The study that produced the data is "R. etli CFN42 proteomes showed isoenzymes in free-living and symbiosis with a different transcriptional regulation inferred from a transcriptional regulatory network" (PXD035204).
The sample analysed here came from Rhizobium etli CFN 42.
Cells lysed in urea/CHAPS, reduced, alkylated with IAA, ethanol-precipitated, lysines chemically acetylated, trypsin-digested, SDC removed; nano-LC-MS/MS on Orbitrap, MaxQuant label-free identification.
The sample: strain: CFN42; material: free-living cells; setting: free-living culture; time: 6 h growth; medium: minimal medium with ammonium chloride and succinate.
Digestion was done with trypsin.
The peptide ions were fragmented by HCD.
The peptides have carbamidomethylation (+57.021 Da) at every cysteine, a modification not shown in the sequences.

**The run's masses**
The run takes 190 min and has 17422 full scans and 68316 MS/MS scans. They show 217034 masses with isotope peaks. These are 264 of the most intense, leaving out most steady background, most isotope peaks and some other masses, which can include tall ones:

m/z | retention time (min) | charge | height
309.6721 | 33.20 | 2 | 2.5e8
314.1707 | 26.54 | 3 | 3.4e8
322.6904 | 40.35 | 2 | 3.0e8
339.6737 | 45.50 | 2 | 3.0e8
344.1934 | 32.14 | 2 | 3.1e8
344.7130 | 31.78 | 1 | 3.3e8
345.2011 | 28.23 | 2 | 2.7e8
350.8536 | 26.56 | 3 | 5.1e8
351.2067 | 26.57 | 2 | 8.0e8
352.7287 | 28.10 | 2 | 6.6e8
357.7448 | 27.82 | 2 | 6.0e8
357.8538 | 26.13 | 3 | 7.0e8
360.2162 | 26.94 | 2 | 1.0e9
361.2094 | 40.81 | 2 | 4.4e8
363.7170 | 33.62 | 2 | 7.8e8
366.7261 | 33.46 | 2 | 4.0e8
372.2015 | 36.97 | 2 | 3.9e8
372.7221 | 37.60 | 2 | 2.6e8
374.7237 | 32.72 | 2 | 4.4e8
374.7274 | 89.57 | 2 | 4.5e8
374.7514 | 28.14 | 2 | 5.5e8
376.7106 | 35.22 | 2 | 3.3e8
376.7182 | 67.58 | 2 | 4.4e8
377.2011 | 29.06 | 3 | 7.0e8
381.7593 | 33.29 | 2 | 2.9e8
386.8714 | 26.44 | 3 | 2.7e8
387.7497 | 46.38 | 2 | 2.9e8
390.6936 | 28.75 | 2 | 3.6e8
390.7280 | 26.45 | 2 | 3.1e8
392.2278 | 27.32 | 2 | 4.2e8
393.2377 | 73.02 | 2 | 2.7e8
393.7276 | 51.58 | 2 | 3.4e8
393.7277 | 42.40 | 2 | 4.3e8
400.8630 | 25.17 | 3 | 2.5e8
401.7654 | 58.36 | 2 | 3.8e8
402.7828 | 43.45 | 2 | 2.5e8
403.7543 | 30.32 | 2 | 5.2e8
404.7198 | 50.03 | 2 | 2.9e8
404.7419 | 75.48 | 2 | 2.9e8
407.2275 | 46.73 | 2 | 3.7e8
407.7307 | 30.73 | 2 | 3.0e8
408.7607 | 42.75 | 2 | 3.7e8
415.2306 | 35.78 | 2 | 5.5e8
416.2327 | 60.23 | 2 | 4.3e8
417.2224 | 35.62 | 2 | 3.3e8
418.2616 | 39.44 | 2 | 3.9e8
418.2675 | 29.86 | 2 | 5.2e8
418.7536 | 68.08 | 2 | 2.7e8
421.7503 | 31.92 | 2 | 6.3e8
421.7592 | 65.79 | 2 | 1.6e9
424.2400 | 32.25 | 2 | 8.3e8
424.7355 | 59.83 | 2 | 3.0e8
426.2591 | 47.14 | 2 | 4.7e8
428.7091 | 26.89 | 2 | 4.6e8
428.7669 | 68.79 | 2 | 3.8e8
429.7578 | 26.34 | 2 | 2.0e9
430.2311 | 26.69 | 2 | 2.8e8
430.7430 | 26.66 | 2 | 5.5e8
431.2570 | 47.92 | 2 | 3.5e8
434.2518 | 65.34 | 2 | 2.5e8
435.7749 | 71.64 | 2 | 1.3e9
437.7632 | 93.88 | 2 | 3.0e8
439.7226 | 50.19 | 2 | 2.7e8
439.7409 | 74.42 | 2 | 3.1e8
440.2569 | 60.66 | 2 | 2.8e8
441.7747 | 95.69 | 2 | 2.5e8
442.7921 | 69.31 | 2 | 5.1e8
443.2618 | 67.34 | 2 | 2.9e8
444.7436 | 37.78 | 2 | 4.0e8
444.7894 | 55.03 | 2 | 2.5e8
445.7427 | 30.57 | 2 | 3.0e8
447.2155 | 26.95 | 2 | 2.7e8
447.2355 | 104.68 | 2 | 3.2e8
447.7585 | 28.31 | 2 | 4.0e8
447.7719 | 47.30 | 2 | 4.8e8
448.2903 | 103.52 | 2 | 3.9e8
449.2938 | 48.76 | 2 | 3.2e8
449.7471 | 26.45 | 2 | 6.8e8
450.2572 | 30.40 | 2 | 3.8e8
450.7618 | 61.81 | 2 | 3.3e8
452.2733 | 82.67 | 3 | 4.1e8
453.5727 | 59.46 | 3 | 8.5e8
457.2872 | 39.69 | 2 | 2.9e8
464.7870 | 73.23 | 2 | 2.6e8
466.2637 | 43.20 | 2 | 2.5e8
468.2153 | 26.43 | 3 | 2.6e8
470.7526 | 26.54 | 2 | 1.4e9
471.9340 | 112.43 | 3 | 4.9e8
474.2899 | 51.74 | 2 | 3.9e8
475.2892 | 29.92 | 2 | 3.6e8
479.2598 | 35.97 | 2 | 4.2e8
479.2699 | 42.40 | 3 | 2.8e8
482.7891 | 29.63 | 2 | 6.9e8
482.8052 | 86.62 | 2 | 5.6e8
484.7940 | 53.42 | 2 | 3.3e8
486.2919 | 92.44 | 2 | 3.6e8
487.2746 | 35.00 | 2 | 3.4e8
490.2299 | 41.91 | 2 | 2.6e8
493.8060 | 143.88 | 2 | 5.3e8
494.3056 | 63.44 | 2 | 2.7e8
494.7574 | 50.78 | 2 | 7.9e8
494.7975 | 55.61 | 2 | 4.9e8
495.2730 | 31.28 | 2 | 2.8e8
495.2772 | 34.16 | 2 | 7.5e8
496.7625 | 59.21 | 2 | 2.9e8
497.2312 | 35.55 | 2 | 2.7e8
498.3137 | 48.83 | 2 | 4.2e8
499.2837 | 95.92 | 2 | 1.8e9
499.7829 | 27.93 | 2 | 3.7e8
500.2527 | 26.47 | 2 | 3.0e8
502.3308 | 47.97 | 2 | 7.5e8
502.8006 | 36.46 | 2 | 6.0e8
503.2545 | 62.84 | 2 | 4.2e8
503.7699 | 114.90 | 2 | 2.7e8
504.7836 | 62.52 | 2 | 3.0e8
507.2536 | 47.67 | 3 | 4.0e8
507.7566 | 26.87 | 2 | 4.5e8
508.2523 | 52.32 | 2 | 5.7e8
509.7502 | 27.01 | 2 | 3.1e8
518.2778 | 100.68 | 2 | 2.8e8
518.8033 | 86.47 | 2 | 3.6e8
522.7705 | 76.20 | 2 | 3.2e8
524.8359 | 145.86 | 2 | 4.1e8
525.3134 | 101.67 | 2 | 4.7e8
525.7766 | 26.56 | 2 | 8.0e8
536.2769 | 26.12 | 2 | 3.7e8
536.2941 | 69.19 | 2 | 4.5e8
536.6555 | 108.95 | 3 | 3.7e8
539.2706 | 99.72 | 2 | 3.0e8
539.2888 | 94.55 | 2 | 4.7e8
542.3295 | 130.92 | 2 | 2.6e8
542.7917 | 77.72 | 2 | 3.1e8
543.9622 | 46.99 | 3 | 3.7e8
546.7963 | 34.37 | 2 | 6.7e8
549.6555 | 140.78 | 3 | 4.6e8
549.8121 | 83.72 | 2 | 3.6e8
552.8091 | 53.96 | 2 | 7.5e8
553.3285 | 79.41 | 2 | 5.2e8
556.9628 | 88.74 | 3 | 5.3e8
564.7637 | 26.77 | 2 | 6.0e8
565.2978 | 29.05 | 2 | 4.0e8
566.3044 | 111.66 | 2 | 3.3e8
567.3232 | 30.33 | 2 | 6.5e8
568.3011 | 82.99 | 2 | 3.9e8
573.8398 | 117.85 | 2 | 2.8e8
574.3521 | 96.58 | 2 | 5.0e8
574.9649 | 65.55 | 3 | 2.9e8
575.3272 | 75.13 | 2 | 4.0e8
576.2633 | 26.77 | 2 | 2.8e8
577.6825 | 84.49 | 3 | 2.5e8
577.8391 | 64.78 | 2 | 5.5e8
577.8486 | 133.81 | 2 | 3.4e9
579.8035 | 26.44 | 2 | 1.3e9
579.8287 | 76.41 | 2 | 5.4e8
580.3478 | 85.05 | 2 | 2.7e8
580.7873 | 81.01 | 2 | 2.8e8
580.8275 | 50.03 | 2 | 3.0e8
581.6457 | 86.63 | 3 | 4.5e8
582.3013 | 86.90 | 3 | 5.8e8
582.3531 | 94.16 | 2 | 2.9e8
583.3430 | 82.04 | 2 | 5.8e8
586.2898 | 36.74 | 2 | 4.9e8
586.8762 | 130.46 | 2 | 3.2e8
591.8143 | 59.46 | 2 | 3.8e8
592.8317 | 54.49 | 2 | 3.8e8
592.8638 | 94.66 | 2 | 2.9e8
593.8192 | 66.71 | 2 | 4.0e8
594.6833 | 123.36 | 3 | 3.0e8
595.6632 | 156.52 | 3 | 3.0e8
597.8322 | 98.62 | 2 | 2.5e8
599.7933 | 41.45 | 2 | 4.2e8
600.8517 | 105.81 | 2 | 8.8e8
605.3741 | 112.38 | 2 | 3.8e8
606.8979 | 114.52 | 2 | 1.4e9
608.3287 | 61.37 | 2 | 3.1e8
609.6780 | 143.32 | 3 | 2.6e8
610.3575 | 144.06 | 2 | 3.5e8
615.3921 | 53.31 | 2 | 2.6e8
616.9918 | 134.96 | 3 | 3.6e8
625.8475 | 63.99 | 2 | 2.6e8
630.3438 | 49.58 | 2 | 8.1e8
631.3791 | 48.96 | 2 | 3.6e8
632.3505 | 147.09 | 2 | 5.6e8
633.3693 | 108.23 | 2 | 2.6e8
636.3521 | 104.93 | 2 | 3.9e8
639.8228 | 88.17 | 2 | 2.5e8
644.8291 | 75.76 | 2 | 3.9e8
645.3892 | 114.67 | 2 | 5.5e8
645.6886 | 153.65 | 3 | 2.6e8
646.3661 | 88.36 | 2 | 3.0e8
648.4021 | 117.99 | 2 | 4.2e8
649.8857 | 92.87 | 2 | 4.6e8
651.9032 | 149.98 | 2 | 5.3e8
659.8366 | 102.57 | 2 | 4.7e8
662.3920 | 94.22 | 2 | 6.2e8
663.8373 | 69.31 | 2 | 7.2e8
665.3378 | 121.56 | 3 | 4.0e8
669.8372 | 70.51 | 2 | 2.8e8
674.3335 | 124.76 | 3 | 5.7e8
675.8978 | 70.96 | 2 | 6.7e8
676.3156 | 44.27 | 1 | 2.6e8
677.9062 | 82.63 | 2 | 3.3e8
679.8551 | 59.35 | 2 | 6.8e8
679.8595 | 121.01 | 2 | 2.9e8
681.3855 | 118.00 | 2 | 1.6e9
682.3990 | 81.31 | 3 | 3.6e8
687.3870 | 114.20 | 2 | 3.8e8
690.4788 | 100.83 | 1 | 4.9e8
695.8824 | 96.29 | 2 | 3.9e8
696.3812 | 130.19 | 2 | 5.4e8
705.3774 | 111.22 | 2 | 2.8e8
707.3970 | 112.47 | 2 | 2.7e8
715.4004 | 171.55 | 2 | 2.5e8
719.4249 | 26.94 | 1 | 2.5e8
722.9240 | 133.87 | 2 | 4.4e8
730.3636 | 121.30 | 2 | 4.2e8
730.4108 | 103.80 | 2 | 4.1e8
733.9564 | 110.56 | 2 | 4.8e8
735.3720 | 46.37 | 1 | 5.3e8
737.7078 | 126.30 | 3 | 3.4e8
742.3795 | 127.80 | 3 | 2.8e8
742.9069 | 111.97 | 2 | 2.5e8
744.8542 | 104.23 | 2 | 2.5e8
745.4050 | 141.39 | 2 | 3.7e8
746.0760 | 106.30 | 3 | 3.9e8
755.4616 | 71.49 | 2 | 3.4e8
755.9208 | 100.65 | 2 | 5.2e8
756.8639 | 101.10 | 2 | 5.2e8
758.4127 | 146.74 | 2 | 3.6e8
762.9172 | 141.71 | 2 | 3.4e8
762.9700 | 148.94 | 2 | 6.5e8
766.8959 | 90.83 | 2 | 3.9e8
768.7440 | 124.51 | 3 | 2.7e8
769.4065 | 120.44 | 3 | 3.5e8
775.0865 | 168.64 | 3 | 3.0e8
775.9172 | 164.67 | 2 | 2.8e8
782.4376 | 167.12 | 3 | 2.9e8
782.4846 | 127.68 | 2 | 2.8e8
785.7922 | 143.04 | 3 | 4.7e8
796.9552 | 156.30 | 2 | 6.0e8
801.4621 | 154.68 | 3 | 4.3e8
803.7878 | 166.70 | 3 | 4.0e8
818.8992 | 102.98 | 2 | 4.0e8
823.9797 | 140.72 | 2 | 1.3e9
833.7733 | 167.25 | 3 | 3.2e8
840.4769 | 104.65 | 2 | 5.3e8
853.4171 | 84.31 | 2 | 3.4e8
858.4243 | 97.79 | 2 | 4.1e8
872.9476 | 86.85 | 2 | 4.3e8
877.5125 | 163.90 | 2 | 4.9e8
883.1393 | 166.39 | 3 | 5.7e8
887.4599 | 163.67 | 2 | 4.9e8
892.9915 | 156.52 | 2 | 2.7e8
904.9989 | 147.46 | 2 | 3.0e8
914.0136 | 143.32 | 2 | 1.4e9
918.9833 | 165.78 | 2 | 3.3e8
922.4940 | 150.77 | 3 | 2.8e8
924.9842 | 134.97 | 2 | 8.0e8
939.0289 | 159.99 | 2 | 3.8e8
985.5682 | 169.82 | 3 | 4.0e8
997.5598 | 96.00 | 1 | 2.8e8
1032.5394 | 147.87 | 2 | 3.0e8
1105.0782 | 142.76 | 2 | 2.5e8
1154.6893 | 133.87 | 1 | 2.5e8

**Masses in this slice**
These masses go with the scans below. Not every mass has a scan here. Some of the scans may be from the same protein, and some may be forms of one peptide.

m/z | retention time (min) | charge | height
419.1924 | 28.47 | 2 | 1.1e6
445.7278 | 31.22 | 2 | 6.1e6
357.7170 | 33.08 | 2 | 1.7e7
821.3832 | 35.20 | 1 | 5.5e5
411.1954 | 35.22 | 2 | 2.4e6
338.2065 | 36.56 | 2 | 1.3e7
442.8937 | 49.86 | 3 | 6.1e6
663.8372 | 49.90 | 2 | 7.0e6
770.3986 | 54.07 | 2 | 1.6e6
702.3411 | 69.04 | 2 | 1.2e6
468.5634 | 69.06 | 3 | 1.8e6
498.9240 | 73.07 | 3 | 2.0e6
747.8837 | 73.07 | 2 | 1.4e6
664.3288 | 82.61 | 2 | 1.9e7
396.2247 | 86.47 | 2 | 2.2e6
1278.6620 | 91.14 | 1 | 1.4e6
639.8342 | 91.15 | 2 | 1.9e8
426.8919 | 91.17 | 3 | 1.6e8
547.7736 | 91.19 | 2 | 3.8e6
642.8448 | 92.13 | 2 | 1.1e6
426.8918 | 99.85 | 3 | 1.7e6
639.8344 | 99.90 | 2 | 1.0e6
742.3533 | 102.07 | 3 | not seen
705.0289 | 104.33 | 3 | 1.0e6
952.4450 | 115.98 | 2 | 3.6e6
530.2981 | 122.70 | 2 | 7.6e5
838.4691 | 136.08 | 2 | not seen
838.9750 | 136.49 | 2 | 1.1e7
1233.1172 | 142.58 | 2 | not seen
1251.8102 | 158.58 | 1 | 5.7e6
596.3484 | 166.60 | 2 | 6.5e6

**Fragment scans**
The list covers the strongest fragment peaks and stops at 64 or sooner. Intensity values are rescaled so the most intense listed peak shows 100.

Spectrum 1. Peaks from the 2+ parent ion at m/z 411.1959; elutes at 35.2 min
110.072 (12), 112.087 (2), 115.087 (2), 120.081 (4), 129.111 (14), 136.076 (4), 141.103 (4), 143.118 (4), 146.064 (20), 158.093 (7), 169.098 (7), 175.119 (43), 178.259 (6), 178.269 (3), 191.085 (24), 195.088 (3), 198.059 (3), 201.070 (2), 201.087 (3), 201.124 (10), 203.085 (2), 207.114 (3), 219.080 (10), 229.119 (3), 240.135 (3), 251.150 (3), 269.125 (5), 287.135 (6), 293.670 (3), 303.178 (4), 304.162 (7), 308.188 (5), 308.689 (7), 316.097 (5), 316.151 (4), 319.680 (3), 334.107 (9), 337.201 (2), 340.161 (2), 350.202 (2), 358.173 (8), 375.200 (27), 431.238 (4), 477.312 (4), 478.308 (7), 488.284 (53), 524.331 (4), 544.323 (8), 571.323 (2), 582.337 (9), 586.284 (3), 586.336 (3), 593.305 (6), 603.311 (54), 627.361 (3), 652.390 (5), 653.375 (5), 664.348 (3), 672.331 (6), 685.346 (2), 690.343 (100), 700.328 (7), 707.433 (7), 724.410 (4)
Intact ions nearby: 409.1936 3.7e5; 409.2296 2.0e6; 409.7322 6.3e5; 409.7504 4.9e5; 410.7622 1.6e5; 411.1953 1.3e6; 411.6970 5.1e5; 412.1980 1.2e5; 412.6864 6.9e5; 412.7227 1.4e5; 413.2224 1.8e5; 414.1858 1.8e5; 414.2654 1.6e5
Fragment annotation: immonium R-17 (112.09), y1-17 (158.09), y1 (175.12), a2 (191.09), b2-18 (201.07), AE internal (201.09), DI-28 internal (201.12), b2 (219.08), DI internal (229.12), y2-17 (287.14), y2 (304.16), b3-18 (316.10), SDI internal (316.15), b3 (334.11), y3-17 (358.17), y3 (375.20), y4 (488.28), y5-17 (586.28), y5 (603.31), y6-18 (672.33), y6 (690.34)
Possible sequences:
- MSDIAER (confidence 99%)

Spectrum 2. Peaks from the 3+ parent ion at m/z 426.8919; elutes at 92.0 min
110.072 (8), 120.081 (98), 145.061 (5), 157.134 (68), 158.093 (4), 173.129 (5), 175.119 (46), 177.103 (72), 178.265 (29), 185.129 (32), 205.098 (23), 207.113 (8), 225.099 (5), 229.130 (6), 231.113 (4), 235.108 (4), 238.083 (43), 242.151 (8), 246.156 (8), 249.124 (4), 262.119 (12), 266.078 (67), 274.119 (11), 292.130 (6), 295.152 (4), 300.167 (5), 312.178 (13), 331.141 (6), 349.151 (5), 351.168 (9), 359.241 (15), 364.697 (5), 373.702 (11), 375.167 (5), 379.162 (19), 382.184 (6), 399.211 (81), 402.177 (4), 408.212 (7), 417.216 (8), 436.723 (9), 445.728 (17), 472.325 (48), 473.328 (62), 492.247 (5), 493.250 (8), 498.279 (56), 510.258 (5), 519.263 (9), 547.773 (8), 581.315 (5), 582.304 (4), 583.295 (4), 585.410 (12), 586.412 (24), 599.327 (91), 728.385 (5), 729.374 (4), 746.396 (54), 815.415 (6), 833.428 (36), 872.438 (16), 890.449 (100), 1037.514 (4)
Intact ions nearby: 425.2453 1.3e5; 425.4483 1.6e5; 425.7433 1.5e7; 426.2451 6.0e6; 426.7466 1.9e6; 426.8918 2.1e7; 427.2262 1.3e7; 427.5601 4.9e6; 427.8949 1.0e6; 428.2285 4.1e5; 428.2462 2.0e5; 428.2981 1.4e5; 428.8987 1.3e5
Fragment annotation: immonium H (110.07), immonium F (120.08), GS internal (145.06), a2 (157.13), y1-17 (158.09), y1 (175.12), GF-28 internal (177.10), b2 (185.13), GF internal (205.10), SF-28 internal (207.11), SH internal (225.10), FT-18 internal (231.11), SF internal (235.11), b3 (242.15), FT internal (249.12), GFG internal (262.12), FGS-18 internal (274.12), FGS internal (292.13), y2-17 (295.15), y5^2+ (300.17), y2 (312.18), GFGS internal (349.15), y6-18^2+ (364.70), y6^2+ (373.70), y3-17 (382.18), y3 (399.21), y7-18^2+ (408.21), y7^2+ (417.22), y8-18^2+ (436.72), y8^2+ (445.73), y4 (498.28), y9-18^2+ (510.26), y9^2+ (519.26), y10^2+ (547.77), y5-18 (581.32), y5-17 (582.30), y11^2+ (583.30), y5 (599.33), y6-18 (728.39), y6-17 (729.37), y6 (746.40), y7-18 (815.42), y7 (833.43), y8-18 (872.44), y8 (890.45), y9 (1037.51)
Possible sequences:
- LAGFGSFTVSHR (confidence 99%)

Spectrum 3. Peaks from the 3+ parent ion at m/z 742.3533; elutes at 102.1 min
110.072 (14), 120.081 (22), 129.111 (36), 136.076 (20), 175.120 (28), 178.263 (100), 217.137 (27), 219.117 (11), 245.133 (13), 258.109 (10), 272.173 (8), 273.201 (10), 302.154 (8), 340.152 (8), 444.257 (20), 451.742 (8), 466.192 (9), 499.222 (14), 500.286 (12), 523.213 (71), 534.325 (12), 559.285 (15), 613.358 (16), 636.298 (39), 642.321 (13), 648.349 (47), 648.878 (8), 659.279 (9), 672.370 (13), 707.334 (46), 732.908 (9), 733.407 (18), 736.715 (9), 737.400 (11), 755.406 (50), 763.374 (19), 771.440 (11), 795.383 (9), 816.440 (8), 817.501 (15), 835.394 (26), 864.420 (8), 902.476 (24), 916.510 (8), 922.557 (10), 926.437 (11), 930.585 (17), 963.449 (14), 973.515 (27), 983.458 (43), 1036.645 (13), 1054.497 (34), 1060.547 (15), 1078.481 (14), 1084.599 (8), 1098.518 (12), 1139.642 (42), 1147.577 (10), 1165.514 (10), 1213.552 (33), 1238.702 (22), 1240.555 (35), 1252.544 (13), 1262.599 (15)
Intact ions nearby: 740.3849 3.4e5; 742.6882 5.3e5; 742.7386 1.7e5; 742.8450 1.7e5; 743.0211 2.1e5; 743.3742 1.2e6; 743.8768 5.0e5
Fragment annotation: immonium F (120.08), y1 (175.12), b8^2+ (451.74), y3 (466.19), y4 (523.21), y5 (636.30), b6 (642.32), y6 (707.33), b7-18 (737.40), b7 (755.41), b15^2+ (795.38), y7 (835.39), b8 (902.48), y8 (963.45), b9 (973.52), b10 (1060.55), y9 (1078.48), b11 (1147.58), y10 (1165.51), y11 (1252.54), b12 (1262.60)
Possible sequences:
- SERPTAIFASSDQQAIGCMR (confidence 99%)
Further peaks fit a co-eluting peptide: MLGEAGYDPYAAAR/2 at m/z 742.85, with b2 (245.13), b3 (302.15), y6 (648.35), y7 (763.37), y8 (926.44), y9 (983.46), y10 (1054.50), y12 (1240.56)

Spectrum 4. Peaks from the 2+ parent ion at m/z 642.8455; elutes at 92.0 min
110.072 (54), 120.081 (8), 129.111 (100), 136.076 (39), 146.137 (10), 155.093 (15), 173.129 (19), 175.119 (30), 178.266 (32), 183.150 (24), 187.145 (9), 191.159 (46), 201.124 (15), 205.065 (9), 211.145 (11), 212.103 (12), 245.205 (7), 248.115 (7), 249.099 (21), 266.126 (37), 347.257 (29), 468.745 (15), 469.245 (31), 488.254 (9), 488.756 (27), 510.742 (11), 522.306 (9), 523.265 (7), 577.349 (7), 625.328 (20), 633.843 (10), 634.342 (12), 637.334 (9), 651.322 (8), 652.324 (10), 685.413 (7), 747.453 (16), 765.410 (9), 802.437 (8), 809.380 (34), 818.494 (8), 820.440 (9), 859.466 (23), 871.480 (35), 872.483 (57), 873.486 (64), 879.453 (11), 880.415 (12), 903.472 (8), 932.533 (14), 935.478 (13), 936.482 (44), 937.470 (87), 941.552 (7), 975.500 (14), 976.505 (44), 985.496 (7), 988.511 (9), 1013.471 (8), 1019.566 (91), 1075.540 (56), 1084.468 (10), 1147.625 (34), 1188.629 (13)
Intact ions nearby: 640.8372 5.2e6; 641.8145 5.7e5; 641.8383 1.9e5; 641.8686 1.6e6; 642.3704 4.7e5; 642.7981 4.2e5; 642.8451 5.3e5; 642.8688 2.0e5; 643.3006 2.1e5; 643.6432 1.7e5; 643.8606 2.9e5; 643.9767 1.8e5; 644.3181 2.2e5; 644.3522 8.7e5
Fragment annotation: immonium H (110.07), immonium F (120.08), y1 (175.12), b2-18 (248.12), b2-17 (249.10), b2 (266.13), y5 (577.35), p-18^2+ (633.84), p-18^2+ isotope (634.34), y7 (747.45), y8 (818.49), y9 (932.53), y10 (1019.57), y11 (1147.63)
Possible sequences:
- HQSNAGLAALFR (confidence 98%)

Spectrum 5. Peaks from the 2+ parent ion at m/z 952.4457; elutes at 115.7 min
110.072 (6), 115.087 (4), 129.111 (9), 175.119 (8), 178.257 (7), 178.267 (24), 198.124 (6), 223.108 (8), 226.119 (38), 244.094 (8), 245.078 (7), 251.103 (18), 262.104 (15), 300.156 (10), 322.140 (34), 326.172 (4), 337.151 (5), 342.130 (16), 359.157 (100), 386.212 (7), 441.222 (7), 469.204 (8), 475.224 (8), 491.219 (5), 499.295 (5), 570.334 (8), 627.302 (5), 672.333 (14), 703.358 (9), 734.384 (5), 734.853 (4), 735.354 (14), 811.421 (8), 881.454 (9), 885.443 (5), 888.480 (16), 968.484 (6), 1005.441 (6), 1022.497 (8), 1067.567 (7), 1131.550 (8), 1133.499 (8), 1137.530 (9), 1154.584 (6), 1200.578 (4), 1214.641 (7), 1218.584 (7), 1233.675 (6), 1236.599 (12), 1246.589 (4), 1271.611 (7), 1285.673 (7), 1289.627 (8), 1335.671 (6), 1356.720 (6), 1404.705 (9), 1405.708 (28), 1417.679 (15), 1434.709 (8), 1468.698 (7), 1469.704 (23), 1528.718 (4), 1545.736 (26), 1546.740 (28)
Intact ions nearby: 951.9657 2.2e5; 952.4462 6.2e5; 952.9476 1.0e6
Fragment annotation: immonium H (110.07), y2-18 (244.09), y2-17 (245.08), y2 (262.10), b3 (300.16), DLP internal (326.17), y3-17 (342.13), y3 (359.16), y4-18 (469.20), b7 (734.38), b8 (881.45), b9 (968.48), b10 (1131.55), b11-18 (1200.58), b11 (1218.58), b12-18 (1271.61), b12 (1289.63), b13 (1417.68), b14-17 (1528.72), b14 (1545.74), b14 isotope (1546.74)
Possible sequences:
- LADLPSHFSYSAQQPQD (confidence 99%)
Further peaks fit a co-eluting peptide: SYALPAM[+15.9949]ENVALWHER/2 at m/z 951.96, with y1 (175.12), b2 (251.10), b3 (322.14), y3 (441.22), y4 (627.30), y6 (811.42), y12 (1468.70)

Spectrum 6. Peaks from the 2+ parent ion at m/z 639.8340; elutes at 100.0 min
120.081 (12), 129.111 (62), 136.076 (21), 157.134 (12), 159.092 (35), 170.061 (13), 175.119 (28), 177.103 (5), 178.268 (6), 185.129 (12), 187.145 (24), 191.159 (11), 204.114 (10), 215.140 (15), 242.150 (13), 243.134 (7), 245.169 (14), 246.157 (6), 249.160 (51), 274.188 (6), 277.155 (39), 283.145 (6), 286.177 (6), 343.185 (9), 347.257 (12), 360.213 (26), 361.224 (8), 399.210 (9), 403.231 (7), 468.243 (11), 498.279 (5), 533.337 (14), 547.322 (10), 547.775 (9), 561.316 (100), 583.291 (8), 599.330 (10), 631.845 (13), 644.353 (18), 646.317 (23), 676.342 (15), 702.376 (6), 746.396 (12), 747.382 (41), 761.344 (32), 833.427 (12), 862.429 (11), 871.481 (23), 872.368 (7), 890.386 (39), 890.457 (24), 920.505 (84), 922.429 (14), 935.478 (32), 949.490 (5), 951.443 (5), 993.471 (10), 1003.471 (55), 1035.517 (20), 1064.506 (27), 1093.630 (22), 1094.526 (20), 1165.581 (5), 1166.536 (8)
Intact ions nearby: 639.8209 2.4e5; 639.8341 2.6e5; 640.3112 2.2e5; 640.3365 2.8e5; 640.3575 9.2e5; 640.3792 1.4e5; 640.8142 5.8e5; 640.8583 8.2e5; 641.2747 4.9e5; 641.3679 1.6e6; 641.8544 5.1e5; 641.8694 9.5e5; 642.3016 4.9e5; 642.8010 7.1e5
Same neutral mass as scan 2, in a different charge state, but 8 min later. Shared peaks include scan 2's y3, y4, y5, y6, y7, y8, y10^2+ and y11^2+.
Fragment annotation: immonium F (120.08), a2 (157.13), y1 (175.12), b2 (185.13), b3 (242.15), y3 (399.21), y4 (498.28), y10^2+ (547.78), y11^2+ (583.29), y5 (599.33), y6 (746.40), y7 (833.43), y8 (890.46), b10-18 (949.49), y11 (1165.58)
Possible sequences:
- LAGFGSFTVSHR (confidence 99%)

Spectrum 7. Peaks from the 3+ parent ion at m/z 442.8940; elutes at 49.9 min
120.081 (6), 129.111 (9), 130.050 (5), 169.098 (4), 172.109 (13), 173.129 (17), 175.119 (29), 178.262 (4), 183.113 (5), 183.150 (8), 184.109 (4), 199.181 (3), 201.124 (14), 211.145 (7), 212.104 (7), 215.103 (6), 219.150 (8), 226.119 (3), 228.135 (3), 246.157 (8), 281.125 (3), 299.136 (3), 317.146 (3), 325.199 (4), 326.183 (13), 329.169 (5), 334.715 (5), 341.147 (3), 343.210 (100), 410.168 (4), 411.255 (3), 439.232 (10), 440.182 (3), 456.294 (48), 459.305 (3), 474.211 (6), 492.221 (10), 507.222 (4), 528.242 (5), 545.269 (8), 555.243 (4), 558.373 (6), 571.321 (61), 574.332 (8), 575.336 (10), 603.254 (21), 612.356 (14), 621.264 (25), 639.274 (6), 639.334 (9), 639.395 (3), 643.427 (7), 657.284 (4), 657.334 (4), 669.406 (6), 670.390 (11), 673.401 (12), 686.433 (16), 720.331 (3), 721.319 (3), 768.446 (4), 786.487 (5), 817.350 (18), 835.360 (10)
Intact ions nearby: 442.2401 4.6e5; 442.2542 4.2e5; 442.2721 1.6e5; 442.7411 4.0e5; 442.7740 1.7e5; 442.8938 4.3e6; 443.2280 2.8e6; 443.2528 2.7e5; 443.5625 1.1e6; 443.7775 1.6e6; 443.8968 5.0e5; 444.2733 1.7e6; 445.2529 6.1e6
Fragment annotation: PA internal (169.10), y3^2+ (172.11), y1 (175.12), IP-28 internal (183.15), a2 (184.11), IP internal (211.15), b2 (212.10), VD internal (215.10), y2 (246.16), b3-18 (281.13), b3 (299.14), STGA internal (317.15), y3-18 (325.20), y3-17 (326.18), y3 (343.21), b5-17 (440.18), y4 (456.29), b6 (528.24), y5 (571.32), b7-18 (639.27), b7 (657.28), y6 (670.39)
Possible sequences:
- NPSTGAEVDIPAR (confidence 99%)

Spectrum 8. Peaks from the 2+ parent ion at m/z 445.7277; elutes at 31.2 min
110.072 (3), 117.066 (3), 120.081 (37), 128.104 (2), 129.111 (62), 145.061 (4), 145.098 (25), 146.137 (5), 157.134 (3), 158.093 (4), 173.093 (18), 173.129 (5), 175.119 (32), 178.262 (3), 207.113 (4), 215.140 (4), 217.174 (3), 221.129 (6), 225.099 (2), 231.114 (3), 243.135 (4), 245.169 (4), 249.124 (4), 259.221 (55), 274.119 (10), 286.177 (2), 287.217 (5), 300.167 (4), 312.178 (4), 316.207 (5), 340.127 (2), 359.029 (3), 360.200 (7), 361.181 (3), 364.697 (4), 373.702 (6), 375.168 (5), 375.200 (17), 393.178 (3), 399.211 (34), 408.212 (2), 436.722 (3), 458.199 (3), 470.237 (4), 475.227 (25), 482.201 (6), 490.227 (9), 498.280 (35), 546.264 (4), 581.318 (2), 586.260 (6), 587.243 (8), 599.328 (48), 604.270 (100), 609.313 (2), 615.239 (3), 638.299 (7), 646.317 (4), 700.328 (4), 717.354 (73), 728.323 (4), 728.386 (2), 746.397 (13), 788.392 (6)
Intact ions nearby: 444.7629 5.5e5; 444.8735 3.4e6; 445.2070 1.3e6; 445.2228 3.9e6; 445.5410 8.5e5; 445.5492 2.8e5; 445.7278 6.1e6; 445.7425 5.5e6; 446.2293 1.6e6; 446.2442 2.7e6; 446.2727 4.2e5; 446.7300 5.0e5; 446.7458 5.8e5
Relative to scan 6, this peptide measures about 388.21 Da lighter. Recurring here: that scan's y1, y3, y4, y5 and y6.
Fragment annotation: immonium H (110.07), a2 (117.07), immonium F (120.08), b2 (145.06), y1-17 (158.09), y1 (175.12), b3-18 (274.12), y5^2+ (300.17), y2 (312.18), y6-18^2+ (364.70), y6^2+ (373.70), b4-18 (375.17), b4 (393.18), y3 (399.21), y7-18^2+ (408.21), p-18^2+ (436.72), y4 (498.28), y5-18 (581.32), y5 (599.33), y6-18 (728.39), y6 (746.40)
Possible sequences:
- GSFTVSHR (confidence 99%)

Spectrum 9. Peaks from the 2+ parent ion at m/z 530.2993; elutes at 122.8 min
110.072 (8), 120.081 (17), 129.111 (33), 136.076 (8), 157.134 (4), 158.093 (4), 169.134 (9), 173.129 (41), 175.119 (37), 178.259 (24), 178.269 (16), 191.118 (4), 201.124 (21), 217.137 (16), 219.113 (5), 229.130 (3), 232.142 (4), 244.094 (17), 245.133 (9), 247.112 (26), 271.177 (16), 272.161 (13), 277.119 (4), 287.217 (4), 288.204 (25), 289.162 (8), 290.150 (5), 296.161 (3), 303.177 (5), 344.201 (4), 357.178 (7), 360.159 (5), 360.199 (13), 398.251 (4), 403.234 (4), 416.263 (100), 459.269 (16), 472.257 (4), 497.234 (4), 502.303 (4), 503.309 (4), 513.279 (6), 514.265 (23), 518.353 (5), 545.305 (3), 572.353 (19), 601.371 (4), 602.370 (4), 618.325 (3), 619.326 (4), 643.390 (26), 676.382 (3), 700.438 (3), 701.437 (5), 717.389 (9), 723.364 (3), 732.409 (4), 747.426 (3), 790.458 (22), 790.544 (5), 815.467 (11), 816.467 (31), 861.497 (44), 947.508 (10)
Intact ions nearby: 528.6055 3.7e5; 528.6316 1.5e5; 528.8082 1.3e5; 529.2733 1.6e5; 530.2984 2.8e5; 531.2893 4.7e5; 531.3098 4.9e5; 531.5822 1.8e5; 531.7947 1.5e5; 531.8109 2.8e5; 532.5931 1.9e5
Fragment annotation: y1-17 (158.09), y1 (175.12), a2 (217.14), b2 (245.13), y2-17 (271.18), y2 (288.20), b3 (360.16), y3 (403.23), y4 (502.30), y5 (601.37), y6 (700.44), y7 (815.47)
Possible sequences:
- IMDVVVDIR (confidence 99%)

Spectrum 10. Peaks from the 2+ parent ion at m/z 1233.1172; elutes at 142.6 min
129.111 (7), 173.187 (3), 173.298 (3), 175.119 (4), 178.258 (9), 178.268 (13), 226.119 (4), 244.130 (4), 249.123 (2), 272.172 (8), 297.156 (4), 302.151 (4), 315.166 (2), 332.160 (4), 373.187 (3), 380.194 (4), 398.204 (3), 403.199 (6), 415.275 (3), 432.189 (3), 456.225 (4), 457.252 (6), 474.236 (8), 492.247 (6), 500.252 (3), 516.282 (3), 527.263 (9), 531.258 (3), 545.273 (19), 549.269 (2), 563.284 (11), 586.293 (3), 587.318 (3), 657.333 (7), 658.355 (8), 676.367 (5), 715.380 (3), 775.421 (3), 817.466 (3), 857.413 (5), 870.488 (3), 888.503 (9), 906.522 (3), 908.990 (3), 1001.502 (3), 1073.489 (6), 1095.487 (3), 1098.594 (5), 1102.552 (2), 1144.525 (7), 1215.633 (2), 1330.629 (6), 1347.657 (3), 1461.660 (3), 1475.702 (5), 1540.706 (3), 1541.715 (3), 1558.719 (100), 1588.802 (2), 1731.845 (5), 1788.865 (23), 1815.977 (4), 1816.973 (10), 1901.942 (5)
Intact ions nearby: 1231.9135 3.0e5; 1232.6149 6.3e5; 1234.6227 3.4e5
Fragment annotation: y1 (175.12), y9 (1001.50), b13-18 (1347.66)
Possible sequences:
- TGRFEAGTVIAFDVDAEGLPPFR (confidence 55%)
- EDFGPSAWFSVSVGRKQNAEPR isolated at M+1 (confidence 5%)
The evidence is split between these peptides.

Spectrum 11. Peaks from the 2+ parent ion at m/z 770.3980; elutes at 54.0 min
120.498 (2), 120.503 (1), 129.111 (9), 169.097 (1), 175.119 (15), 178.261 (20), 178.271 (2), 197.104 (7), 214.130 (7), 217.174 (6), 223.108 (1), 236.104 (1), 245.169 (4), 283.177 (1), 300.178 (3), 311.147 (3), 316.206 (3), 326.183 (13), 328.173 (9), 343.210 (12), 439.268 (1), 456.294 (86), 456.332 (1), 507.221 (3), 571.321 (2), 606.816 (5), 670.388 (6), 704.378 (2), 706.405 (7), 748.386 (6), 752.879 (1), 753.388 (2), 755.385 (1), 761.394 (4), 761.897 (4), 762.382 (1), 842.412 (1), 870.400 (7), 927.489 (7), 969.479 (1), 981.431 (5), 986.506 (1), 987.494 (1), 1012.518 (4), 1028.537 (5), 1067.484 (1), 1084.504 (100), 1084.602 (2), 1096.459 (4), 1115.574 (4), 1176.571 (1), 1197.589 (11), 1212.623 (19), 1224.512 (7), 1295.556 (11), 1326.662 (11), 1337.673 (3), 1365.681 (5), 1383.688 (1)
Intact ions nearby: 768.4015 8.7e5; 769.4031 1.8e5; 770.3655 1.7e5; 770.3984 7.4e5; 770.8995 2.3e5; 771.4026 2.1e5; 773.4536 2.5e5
Relative to scan 7, this peptide measures about 213.12 Da heavier. The peaks in common include that scan's y1, y3, y4, y5 and y6. Shifted by that mass: scan 7's b7 to 870.40 (b9 here).
Fragment annotation: PA internal (169.10), y1 (175.12), b2-17 (197.10), b2 (214.13), a3 (300.18), b3-17 (311.15), y3-17 (326.18), b3 (328.17), y3 (343.21), y4-17 (439.27), y4 (456.29), y5 (571.32), y12^2+ (606.82), y6 (670.39), p-18^2+ (761.39), p-18^2+ isotope (761.90), a9 (842.41), b9 (870.40), y9 (927.49), b10 (969.48), y10 (1028.54), b11-17 (1067.48), b11 (1084.50), y11 (1115.57), b12 (1197.59), y12 (1212.62), y13 (1326.66), b14 (1365.68)
Possible sequences:
- GRNPSTGAEVDIPAR (confidence 99%)

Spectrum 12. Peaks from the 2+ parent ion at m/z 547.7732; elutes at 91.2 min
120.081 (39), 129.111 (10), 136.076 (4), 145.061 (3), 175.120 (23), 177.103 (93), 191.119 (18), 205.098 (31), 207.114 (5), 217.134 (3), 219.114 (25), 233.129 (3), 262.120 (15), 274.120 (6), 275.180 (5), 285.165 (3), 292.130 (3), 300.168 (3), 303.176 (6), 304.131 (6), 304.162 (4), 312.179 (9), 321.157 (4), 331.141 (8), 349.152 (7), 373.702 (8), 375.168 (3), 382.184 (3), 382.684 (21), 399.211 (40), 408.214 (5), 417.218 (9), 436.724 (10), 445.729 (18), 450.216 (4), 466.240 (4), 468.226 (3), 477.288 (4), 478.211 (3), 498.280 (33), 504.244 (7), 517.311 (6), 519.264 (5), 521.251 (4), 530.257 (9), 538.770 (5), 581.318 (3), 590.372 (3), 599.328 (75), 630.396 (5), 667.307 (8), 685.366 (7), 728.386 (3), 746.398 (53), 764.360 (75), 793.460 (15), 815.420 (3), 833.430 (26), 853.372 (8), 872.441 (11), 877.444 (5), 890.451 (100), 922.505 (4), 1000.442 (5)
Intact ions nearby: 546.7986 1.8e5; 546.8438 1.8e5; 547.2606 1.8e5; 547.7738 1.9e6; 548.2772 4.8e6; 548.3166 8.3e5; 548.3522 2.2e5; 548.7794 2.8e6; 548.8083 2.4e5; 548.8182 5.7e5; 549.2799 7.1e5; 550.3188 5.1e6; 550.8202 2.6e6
Compared with scan 6, this peptide measures about 184.12 Da lighter. The peaks in common include that scan's y1, y3, y4, y5, y6, y7 and y8.
Fragment annotation: immonium F (120.08), GS internal (145.06), y1 (175.12), a2 (177.10), b2 (205.10), b3 (262.12), FGS-18 internal (274.12), FGS internal (292.13), y5^2+ (300.17), y2 (312.18), a4 (321.16), b4-18 (331.14), b4 (349.15), y6^2+ (373.70), y3-17 (382.18), y3 (399.21), y7-18^2+ (408.21), y7^2+ (417.22), y8-18^2+ (436.72), y8^2+ (445.73), b5-18 (478.21), y4 (498.28), y9^2+ (519.26), p-18^2+ (538.77), y5-18 (581.32), y5 (599.33), y6-18 (728.39), y6 (746.40), y7-18 (815.42), y7 (833.43), y8-18 (872.44), y8 (890.45)
Possible sequences:
- GFGSFTVSHR (confidence 99%)

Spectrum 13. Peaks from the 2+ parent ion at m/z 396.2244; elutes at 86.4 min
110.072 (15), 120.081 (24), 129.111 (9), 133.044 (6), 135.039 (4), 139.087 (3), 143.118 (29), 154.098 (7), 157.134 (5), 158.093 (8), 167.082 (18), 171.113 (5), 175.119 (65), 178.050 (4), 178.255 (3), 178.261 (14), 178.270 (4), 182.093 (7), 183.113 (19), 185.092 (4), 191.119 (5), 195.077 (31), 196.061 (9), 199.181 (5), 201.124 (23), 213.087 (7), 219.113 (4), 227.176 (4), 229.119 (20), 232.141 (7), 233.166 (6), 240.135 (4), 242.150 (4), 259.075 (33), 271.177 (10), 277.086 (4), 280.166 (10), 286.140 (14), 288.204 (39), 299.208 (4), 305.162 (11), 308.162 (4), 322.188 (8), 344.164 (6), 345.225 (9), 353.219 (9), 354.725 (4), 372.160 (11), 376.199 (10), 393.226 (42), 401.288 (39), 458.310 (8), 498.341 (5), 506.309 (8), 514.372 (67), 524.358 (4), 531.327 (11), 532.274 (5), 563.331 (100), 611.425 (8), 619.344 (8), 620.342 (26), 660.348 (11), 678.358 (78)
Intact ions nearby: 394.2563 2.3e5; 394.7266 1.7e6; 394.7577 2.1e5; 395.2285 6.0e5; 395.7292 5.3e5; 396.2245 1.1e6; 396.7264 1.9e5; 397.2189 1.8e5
Fragment annotation: immonium F (120.08), GI-28 internal (143.12), y1-17 (158.09), GI internal (171.11), y1 (175.12), AF-28 internal (191.12), a2 (201.12), AF internal (219.11), b2 (229.12), GIA internal (242.15), b3 (286.14), y2-17 (305.16), y2 (322.19), y3-17 (376.20), y3 (393.23), y4 (506.31), y5 (563.33), y6-18 (660.35), y6 (678.36)
Possible sequences:
- LDGIAFR (confidence 99%)

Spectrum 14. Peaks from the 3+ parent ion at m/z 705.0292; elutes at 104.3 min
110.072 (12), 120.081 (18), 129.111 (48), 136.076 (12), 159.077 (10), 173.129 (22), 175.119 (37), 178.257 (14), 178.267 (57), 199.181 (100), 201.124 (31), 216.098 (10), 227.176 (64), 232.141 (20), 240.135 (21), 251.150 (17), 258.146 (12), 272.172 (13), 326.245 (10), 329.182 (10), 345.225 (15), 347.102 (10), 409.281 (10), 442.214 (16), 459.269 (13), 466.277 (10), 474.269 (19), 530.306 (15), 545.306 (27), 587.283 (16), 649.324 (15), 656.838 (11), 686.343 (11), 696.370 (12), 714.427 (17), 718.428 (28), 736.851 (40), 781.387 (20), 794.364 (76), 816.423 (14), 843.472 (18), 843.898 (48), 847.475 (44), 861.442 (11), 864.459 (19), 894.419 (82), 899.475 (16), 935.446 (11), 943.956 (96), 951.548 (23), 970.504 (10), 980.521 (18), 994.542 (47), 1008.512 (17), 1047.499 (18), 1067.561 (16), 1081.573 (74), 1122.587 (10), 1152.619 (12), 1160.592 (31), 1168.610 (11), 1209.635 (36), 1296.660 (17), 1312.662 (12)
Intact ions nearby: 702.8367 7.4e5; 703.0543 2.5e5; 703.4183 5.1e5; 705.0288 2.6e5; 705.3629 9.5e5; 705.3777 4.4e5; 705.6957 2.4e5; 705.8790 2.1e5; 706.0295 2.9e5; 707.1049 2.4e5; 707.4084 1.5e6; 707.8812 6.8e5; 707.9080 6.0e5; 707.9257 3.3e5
Fragment annotation: immonium H (110.07), VT-28 internal (173.13), y1 (175.12), a2 (199.18), VT internal (201.12), b2 (227.18), b3 (326.25), b4-18 (409.28), y5 (459.27), y6 (530.31), y14^2+ (656.84), y8 (714.43), y15^2+ (736.85), y16^2+ (794.36), y9 (843.47), y17^2+ (843.90), y18^2+ (894.42), y19-17^2+ (935.45), y19^2+ (943.96), y10 (980.52), y11 (1067.56), y12 (1168.61), y14 (1312.66)
Possible sequences:
- LIVTVDCGSTSHEALAAAAAR (confidence 99%)

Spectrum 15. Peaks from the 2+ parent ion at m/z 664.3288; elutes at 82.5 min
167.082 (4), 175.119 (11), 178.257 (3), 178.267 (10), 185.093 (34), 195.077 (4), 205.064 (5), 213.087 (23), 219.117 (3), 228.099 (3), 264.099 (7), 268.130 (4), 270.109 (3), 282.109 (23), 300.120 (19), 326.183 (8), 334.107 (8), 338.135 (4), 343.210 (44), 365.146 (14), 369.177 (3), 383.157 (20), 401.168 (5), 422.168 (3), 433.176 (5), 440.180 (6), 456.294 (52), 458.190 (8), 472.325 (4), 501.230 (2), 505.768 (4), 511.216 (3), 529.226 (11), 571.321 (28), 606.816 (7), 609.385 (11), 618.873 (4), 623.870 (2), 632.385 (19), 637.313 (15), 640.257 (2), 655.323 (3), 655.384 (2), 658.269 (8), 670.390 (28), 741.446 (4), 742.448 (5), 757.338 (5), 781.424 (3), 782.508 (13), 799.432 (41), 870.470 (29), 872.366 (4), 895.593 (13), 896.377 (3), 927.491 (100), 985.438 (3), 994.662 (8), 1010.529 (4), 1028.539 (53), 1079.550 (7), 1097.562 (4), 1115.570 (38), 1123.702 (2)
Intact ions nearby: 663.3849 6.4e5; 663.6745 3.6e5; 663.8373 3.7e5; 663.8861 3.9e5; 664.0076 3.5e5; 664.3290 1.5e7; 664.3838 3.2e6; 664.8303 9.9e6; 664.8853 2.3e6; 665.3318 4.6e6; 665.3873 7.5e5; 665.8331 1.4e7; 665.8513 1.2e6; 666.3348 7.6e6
Relative to scan 7, the neutral mass is about 0.98 Da heavier. Shared peaks include scan 7's y1, y3, y4, y5 and y6. Moved by the same mass: scan 7's b2 to 213.09, b3 to 300.12, b6 to 529.23, b7 to 658.27.
Fragment annotation: y1 (175.12), a2 (185.09), b2-18 (195.08), b2 (213.09), b3-18 (282.11), b3 (300.12), y3-17 (326.18), y3 (343.21), b4-18 (383.16), b4 (401.17), b5-18 (440.18), y4 (456.29), b5 (458.19), a6 (501.23), y10-18^2+ (505.77), b6-18 (511.22), b6 (529.23), y5 (571.32), y12^2+ (606.82), b7-18 (640.26), p-18^2+ (655.32), b7 (658.27), y6 (670.39), b8 (757.34), y7-18 (781.42), y7 (799.43), y8 (870.47), b9 (872.37), y9 (927.49), y10-18 (1010.53), y10 (1028.54), y11-18 (1097.56), y11 (1115.57)
Possible sequences:
- N[+0.9840]PSTGAEVDIPAR (confidence 99%)

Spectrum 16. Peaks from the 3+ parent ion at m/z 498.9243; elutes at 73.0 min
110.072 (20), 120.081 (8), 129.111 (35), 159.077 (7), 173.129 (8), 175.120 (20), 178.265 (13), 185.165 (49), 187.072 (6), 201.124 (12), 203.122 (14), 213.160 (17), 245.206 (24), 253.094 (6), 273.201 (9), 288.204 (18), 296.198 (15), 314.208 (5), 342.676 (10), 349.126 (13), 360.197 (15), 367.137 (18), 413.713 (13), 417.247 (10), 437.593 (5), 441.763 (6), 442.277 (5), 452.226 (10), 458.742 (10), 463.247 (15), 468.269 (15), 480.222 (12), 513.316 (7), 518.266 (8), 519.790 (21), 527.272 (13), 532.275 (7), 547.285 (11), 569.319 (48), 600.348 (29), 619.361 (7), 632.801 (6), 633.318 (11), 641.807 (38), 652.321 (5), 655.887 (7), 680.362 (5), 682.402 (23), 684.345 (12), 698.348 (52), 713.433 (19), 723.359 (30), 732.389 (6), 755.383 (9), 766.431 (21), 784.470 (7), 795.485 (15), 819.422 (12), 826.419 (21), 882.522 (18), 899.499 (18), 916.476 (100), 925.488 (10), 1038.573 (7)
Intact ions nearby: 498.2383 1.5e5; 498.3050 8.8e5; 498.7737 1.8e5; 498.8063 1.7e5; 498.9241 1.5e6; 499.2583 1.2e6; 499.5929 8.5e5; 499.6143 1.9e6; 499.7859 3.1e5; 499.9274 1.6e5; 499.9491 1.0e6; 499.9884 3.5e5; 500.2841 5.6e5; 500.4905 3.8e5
Fragment annotation: immonium H (110.07), y1 (175.12), a2 (185.17), b2 (213.16), y2 (288.20), NDH internal (367.14), y3 (417.25), y8^2+ (458.74), LNDH internal (480.22), y9-18^2+ (518.27), y9^2+ (527.27), y4 (532.28), y11-18^2+ (632.80), y5 (633.32), y11^2+ (641.81), y12^2+ (698.35), y6 (732.39), y7 (819.42), y8 (916.48)
Possible sequences:
- VLNDHPSVTDELR (confidence 99%)

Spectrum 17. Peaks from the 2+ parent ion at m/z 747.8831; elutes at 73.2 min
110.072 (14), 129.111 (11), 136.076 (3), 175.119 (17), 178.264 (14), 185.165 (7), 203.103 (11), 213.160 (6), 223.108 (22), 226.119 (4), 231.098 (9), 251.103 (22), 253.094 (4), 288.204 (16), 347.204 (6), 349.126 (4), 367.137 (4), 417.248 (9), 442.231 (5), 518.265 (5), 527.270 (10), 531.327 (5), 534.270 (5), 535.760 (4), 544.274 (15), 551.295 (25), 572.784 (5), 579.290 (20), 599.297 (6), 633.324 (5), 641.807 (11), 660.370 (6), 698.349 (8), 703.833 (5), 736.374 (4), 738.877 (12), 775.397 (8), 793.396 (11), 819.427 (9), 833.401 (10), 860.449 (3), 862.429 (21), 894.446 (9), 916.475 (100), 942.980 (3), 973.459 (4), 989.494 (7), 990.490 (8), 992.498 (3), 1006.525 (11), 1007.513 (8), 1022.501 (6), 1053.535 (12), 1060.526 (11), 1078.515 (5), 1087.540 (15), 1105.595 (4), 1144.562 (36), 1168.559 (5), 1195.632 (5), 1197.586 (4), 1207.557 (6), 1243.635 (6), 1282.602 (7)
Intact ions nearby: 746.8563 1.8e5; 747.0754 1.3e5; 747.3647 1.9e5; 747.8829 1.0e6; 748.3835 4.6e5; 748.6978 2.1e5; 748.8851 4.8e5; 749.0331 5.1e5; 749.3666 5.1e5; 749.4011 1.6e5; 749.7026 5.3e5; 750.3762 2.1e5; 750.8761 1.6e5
Same neutral mass as scan 16, at another charge and at about the same time. Recurring here: scan 16's y2, y3, y5, y7, y8, y9^2+, y11^2+ and y12^2+.
Fragment annotation: immonium H (110.07), y1 (175.12), a2 (185.17), b2 (213.16), DH internal (253.09), y2 (288.20), NDH internal (367.14), y3 (417.25), b4 (442.23), y9-18^2+ (518.27), y9^2+ (527.27), a5 (551.30), b5 (579.29), y5 (633.32), y11^2+ (641.81), y12^2+ (698.35), p-18^2+ (738.88), y7 (819.43), y8 (916.48), y9 (1053.54), b10 (1078.52), y10 (1168.56), b11 (1207.56), y11 (1282.60)
Possible sequences:
- VLNDHPSVTDELR (confidence 99%)
Further peaks fit a co-eluting peptide: SYVGPQSDEAITAR/2 at m/z 747.37, with b2 (251.10), y3 (347.20), y5 (531.33), y6 (660.37), y7 (775.40), y8 (862.43), y9 (990.49), y10 (1087.54), y11 (1144.56), y12 (1243.64)

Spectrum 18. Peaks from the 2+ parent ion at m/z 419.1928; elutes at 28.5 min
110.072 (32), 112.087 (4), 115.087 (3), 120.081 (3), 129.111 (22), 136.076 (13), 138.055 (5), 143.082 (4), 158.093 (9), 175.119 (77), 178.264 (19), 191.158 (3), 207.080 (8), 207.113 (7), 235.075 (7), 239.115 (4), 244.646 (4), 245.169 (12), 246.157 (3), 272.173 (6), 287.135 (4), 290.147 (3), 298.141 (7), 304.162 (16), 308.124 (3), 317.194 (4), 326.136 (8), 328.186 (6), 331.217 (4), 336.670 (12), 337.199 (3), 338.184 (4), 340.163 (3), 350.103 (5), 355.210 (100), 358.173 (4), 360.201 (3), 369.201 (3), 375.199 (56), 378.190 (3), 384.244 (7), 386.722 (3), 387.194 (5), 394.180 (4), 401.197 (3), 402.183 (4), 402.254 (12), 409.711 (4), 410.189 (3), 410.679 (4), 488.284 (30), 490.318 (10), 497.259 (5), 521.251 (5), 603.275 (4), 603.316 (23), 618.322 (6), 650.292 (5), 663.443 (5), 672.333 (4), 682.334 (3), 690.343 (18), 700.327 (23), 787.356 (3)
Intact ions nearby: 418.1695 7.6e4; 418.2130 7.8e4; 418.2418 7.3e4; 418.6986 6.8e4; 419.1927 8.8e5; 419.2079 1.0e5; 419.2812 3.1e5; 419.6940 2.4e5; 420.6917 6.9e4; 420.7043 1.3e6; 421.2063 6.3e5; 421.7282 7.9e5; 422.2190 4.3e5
Compared with scan 1, the neutral mass is about 15.99 Da heavier. Recurring here: that scan's y1, y2, y3, y4, y5 and y6. Shifted by that mass: scan 1's b2 to 235.08, b3 to 350.10.
Fragment annotation: immonium R-17 (112.09), y1-17 (158.09), y1 (175.12), a2 (207.08), b2 (235.08), y4^2+ (244.65), y2-17 (287.14), y2 (304.16), y6-18^2+ (336.67), b3 (350.10), y3-17 (358.17), y3 (375.20), p-64^2+ (387.19), p-18^2+ (410.19), p-17^2+ (410.68), y4 (488.28), y5 (603.32), y6-18 (672.33), y6 (690.34)
Possible sequences:
- M[+15.9949]SDIAER (confidence 99%)

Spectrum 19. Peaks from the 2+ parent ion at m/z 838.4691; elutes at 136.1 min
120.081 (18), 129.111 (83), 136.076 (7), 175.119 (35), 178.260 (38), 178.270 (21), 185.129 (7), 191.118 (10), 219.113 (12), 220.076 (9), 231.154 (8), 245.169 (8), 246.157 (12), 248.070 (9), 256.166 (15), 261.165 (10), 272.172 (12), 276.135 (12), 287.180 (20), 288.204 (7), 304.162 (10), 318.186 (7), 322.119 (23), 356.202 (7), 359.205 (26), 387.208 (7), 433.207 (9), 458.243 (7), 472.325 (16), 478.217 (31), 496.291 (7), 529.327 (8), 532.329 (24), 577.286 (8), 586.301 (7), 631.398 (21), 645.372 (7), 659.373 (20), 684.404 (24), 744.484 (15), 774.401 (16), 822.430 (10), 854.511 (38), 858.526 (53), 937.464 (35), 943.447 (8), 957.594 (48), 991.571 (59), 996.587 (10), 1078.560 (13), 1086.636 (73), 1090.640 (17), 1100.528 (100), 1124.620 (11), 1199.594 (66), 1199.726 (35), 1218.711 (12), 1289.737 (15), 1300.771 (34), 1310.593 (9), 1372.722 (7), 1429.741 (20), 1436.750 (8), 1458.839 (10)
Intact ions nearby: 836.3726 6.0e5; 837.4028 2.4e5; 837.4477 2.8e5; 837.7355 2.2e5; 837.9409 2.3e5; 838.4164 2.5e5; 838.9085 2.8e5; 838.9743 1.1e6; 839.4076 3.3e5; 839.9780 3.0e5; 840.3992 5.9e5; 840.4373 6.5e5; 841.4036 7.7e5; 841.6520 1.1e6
Fragment annotation: y1 (175.12), b2 (185.13), y2 (246.16), b3 (256.17), b4 (387.21), b5 (458.24), y4 (472.33), y9^2+ (496.29), b6 (586.30), y12^2+ (645.37), y6 (684.40), b8 (822.43), y8 (854.51), y9 (991.57), y10 (1090.64), y12 (1289.74)
Possible sequences:
- ALAMAQVHGLPDLIAR (confidence 99%)

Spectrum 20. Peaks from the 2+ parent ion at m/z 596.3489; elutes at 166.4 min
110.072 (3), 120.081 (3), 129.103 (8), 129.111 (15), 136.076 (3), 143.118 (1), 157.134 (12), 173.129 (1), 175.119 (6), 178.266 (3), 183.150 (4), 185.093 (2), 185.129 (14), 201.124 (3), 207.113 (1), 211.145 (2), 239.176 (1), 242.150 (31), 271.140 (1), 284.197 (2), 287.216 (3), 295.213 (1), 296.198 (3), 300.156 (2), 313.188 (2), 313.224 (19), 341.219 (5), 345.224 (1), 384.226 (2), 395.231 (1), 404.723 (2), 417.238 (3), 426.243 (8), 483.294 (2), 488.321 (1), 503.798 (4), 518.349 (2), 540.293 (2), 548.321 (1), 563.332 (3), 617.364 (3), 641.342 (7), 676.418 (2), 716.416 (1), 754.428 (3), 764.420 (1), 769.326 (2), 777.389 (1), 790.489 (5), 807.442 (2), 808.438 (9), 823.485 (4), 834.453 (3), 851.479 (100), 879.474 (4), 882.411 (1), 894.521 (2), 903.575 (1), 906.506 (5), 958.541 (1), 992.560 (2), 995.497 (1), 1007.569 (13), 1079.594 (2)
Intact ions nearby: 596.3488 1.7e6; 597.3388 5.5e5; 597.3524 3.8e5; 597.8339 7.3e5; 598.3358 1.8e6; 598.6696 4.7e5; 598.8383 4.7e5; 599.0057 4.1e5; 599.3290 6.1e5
Fragment annotation: immonium F (120.08), a2 (157.13), y1 (175.12), PL-28 internal (183.15), b2 (185.13), PL internal (211.15), b3 (242.15), a4 (313.22), b4 (341.22), y7-18^2+ (417.24), y7^2+ (426.24), y4 (540.29), y5 (641.34), y6 (754.43), y7-17 (834.45), y7 (851.48), y9 (1007.57)
Possible sequences:
- ALGVPLTAFFR (confidence 99%)
Further peaks fit a co-eluting peptide: ADLAFIAIGFR/2 at m/z 597.34, with b3 (300.16), y5 (563.33), y6 (676.42), y7 (823.49), y8 (894.52)

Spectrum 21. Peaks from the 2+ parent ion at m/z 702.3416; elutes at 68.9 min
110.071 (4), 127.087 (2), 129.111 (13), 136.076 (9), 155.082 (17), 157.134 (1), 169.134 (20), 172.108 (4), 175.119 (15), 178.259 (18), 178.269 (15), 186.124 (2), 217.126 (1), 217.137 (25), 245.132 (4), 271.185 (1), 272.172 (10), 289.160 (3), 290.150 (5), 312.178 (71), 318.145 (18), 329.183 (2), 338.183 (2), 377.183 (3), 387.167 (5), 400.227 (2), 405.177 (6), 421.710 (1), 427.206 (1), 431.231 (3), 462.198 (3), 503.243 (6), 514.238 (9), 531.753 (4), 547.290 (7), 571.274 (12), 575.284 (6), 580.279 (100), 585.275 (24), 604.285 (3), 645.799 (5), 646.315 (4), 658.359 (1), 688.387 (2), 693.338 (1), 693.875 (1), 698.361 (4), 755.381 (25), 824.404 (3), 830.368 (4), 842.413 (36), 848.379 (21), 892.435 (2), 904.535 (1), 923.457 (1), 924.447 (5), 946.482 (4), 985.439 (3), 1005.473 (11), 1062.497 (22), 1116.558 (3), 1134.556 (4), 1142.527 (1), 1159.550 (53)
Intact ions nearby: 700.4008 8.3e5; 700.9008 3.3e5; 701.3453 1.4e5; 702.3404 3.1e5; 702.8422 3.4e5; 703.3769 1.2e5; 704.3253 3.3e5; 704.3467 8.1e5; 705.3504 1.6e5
Fragment annotation: immonium H (110.07), PG-28 internal (127.09), immonium Y (136.08), PG internal (155.08), y1 (175.12), a2 (217.14), b2 (245.13), y2 (312.18), PGY internal (318.15), SGIA internal (329.18), PGYS internal (405.18), y8^2+ (421.71), y3 (427.21), PGYSG internal (462.20), y9^2+ (503.24), y4 (514.24), y10^2+ (531.75), y11-18^2+ (571.27), PGYSGI internal (575.28), y11^2+ (580.28), y5 (585.28), y12^2+ (645.80), p-18^2+ (693.34), y6 (698.36), y7 (755.38), y8-18 (824.40), y8 (842.41), y9 (1005.47), y10 (1062.50), y11-17 (1142.53), y11 (1159.55)
Possible sequences:
- LMPGYSGIASDHR (confidence 99%)

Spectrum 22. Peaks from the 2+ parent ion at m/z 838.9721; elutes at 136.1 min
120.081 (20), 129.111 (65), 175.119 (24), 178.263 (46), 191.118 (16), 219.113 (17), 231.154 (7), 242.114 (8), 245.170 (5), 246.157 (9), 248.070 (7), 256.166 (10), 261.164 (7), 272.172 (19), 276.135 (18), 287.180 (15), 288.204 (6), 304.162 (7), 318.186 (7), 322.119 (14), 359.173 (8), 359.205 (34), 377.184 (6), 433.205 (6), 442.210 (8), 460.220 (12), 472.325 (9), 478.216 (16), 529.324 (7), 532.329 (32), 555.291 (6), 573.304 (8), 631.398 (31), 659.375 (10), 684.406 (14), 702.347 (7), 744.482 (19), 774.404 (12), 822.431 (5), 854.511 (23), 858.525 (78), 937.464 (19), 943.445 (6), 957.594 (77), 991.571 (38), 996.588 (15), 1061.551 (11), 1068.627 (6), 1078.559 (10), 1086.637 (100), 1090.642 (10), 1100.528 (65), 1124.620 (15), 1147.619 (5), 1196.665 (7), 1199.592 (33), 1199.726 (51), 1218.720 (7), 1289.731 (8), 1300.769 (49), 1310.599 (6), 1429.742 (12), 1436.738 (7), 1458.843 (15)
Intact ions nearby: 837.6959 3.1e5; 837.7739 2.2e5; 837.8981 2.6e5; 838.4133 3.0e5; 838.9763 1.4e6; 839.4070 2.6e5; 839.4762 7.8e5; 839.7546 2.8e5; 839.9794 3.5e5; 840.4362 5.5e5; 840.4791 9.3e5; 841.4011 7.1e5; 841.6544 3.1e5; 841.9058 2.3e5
Fragment annotation: y1 (175.12), y2 (246.16), b3 (256.17), y4 (472.33), y6 (684.41), b8 (822.43), y8 (854.51), y9 (991.57), y10 (1090.64), y12 (1289.73)
Possible sequences:
- ALAMAQVHGLPDLIAR isolated at M+1 (confidence 90%)

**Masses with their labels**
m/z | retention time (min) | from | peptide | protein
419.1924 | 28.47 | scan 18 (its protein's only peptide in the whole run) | M[+15.9949]SDIAER | acpP (rests on one peptide)
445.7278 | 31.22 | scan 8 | GSFTVSHR | hrm
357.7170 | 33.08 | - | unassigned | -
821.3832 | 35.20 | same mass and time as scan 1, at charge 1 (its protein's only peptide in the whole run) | MSDIAER | acpP (rests on one peptide)
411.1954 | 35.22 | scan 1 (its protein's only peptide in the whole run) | MSDIAER | acpP (rests on one peptide)
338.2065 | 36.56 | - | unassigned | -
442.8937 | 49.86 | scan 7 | NPSTGAEVDIPAR | hrm
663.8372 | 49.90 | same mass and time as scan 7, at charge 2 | NPSTGAEVDIPAR | hrm
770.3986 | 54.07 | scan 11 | GRNPSTGAEVDIPAR | hrm
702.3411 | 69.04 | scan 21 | LMPGYSGIASDHR | Probable transcriptional regulator protein, LacI family (Q2KCK9)
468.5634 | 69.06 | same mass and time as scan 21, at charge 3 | LMPGYSGIASDHR | Probable transcriptional regulator protein, LacI family (Q2KCK9)
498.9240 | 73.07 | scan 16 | VLNDHPSVTDELR | Probable transcriptional regulator protein, LacI family (Q2KCK9)
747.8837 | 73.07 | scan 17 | VLNDHPSVTDELR | Probable transcriptional regulator protein, LacI family (Q2KCK9)
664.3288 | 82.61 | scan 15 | N[+0.9840]PSTGAEVDIPAR | hrm
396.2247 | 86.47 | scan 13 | LDGIAFR | recJ
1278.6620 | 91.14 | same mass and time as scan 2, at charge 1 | LAGFGSFTVSHR | hrm
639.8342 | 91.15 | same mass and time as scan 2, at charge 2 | LAGFGSFTVSHR | hrm
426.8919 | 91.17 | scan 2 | LAGFGSFTVSHR | hrm
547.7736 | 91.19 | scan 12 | GFGSFTVSHR | hrm
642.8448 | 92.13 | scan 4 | HQSNAGLAALFR | recJ
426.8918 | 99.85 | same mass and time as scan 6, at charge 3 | LAGFGSFTVSHR | hrm
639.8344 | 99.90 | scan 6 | LAGFGSFTVSHR | hrm
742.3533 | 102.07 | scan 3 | SERPTAIFASSDQQAIGCMR | Probable transcriptional regulator protein, LacI family (Q2KCK9)
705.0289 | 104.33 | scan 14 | LIVTVDCGSTSHEALAAAAAR | recJ
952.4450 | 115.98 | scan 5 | LADLPSHFSYSAQQPQD | dTDP-4-dehydrorhamnose 3,5-epimerase (Q2KA18)
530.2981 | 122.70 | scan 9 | IMDVVVDIR | dTDP-4-dehydrorhamnose 3,5-epimerase (Q2KA18)
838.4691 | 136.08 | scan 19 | ALAMAQVHGLPDLIAR | recJ
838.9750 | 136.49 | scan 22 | ALAMAQVHGLPDLIAR isolated at M+1 | recJ
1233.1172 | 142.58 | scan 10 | TGRFEAGTVIAFDVDAEGLPPFR (uncertain) | -
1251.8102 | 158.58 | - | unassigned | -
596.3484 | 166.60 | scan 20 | ALGVPLTAFFR | Transcriptional regulator with XRE-family HTH domain (A0A7W6ZM49)

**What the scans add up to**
- Scans 2, 6, 7, 8, 11, 12 and 15: 5 peptides of Bacterial nucleoid DNA-binding protein (hrm, Q2K9U4). These scans cover residues 44-55 and 60-74 of its 91 residues.
- Scans 3, 16, 17 and 21: 3 peptides of Probable transcriptional regulator protein, LacI family (RHE_CH00611, Q2KCK9). These scans cover residues 23-35, 146-158 and 237-256 of its 336 residues.
- Scans 4, 13, 14, 19 and 22: 4 peptides of Single-stranded-DNA-specific exonuclease RecJ (recJ, Q2K916). These scans cover residues 36-51, 158-178, 280-291 and 548-554 of its 600 residues.
- Scans 5 and 9: 2 peptides of dTDP-4-dehydrorhamnose 3,5-epimerase (RHE_CH01515, Q2KA18). These scans cover residues 81-89 and 176-192 of its 192 residues.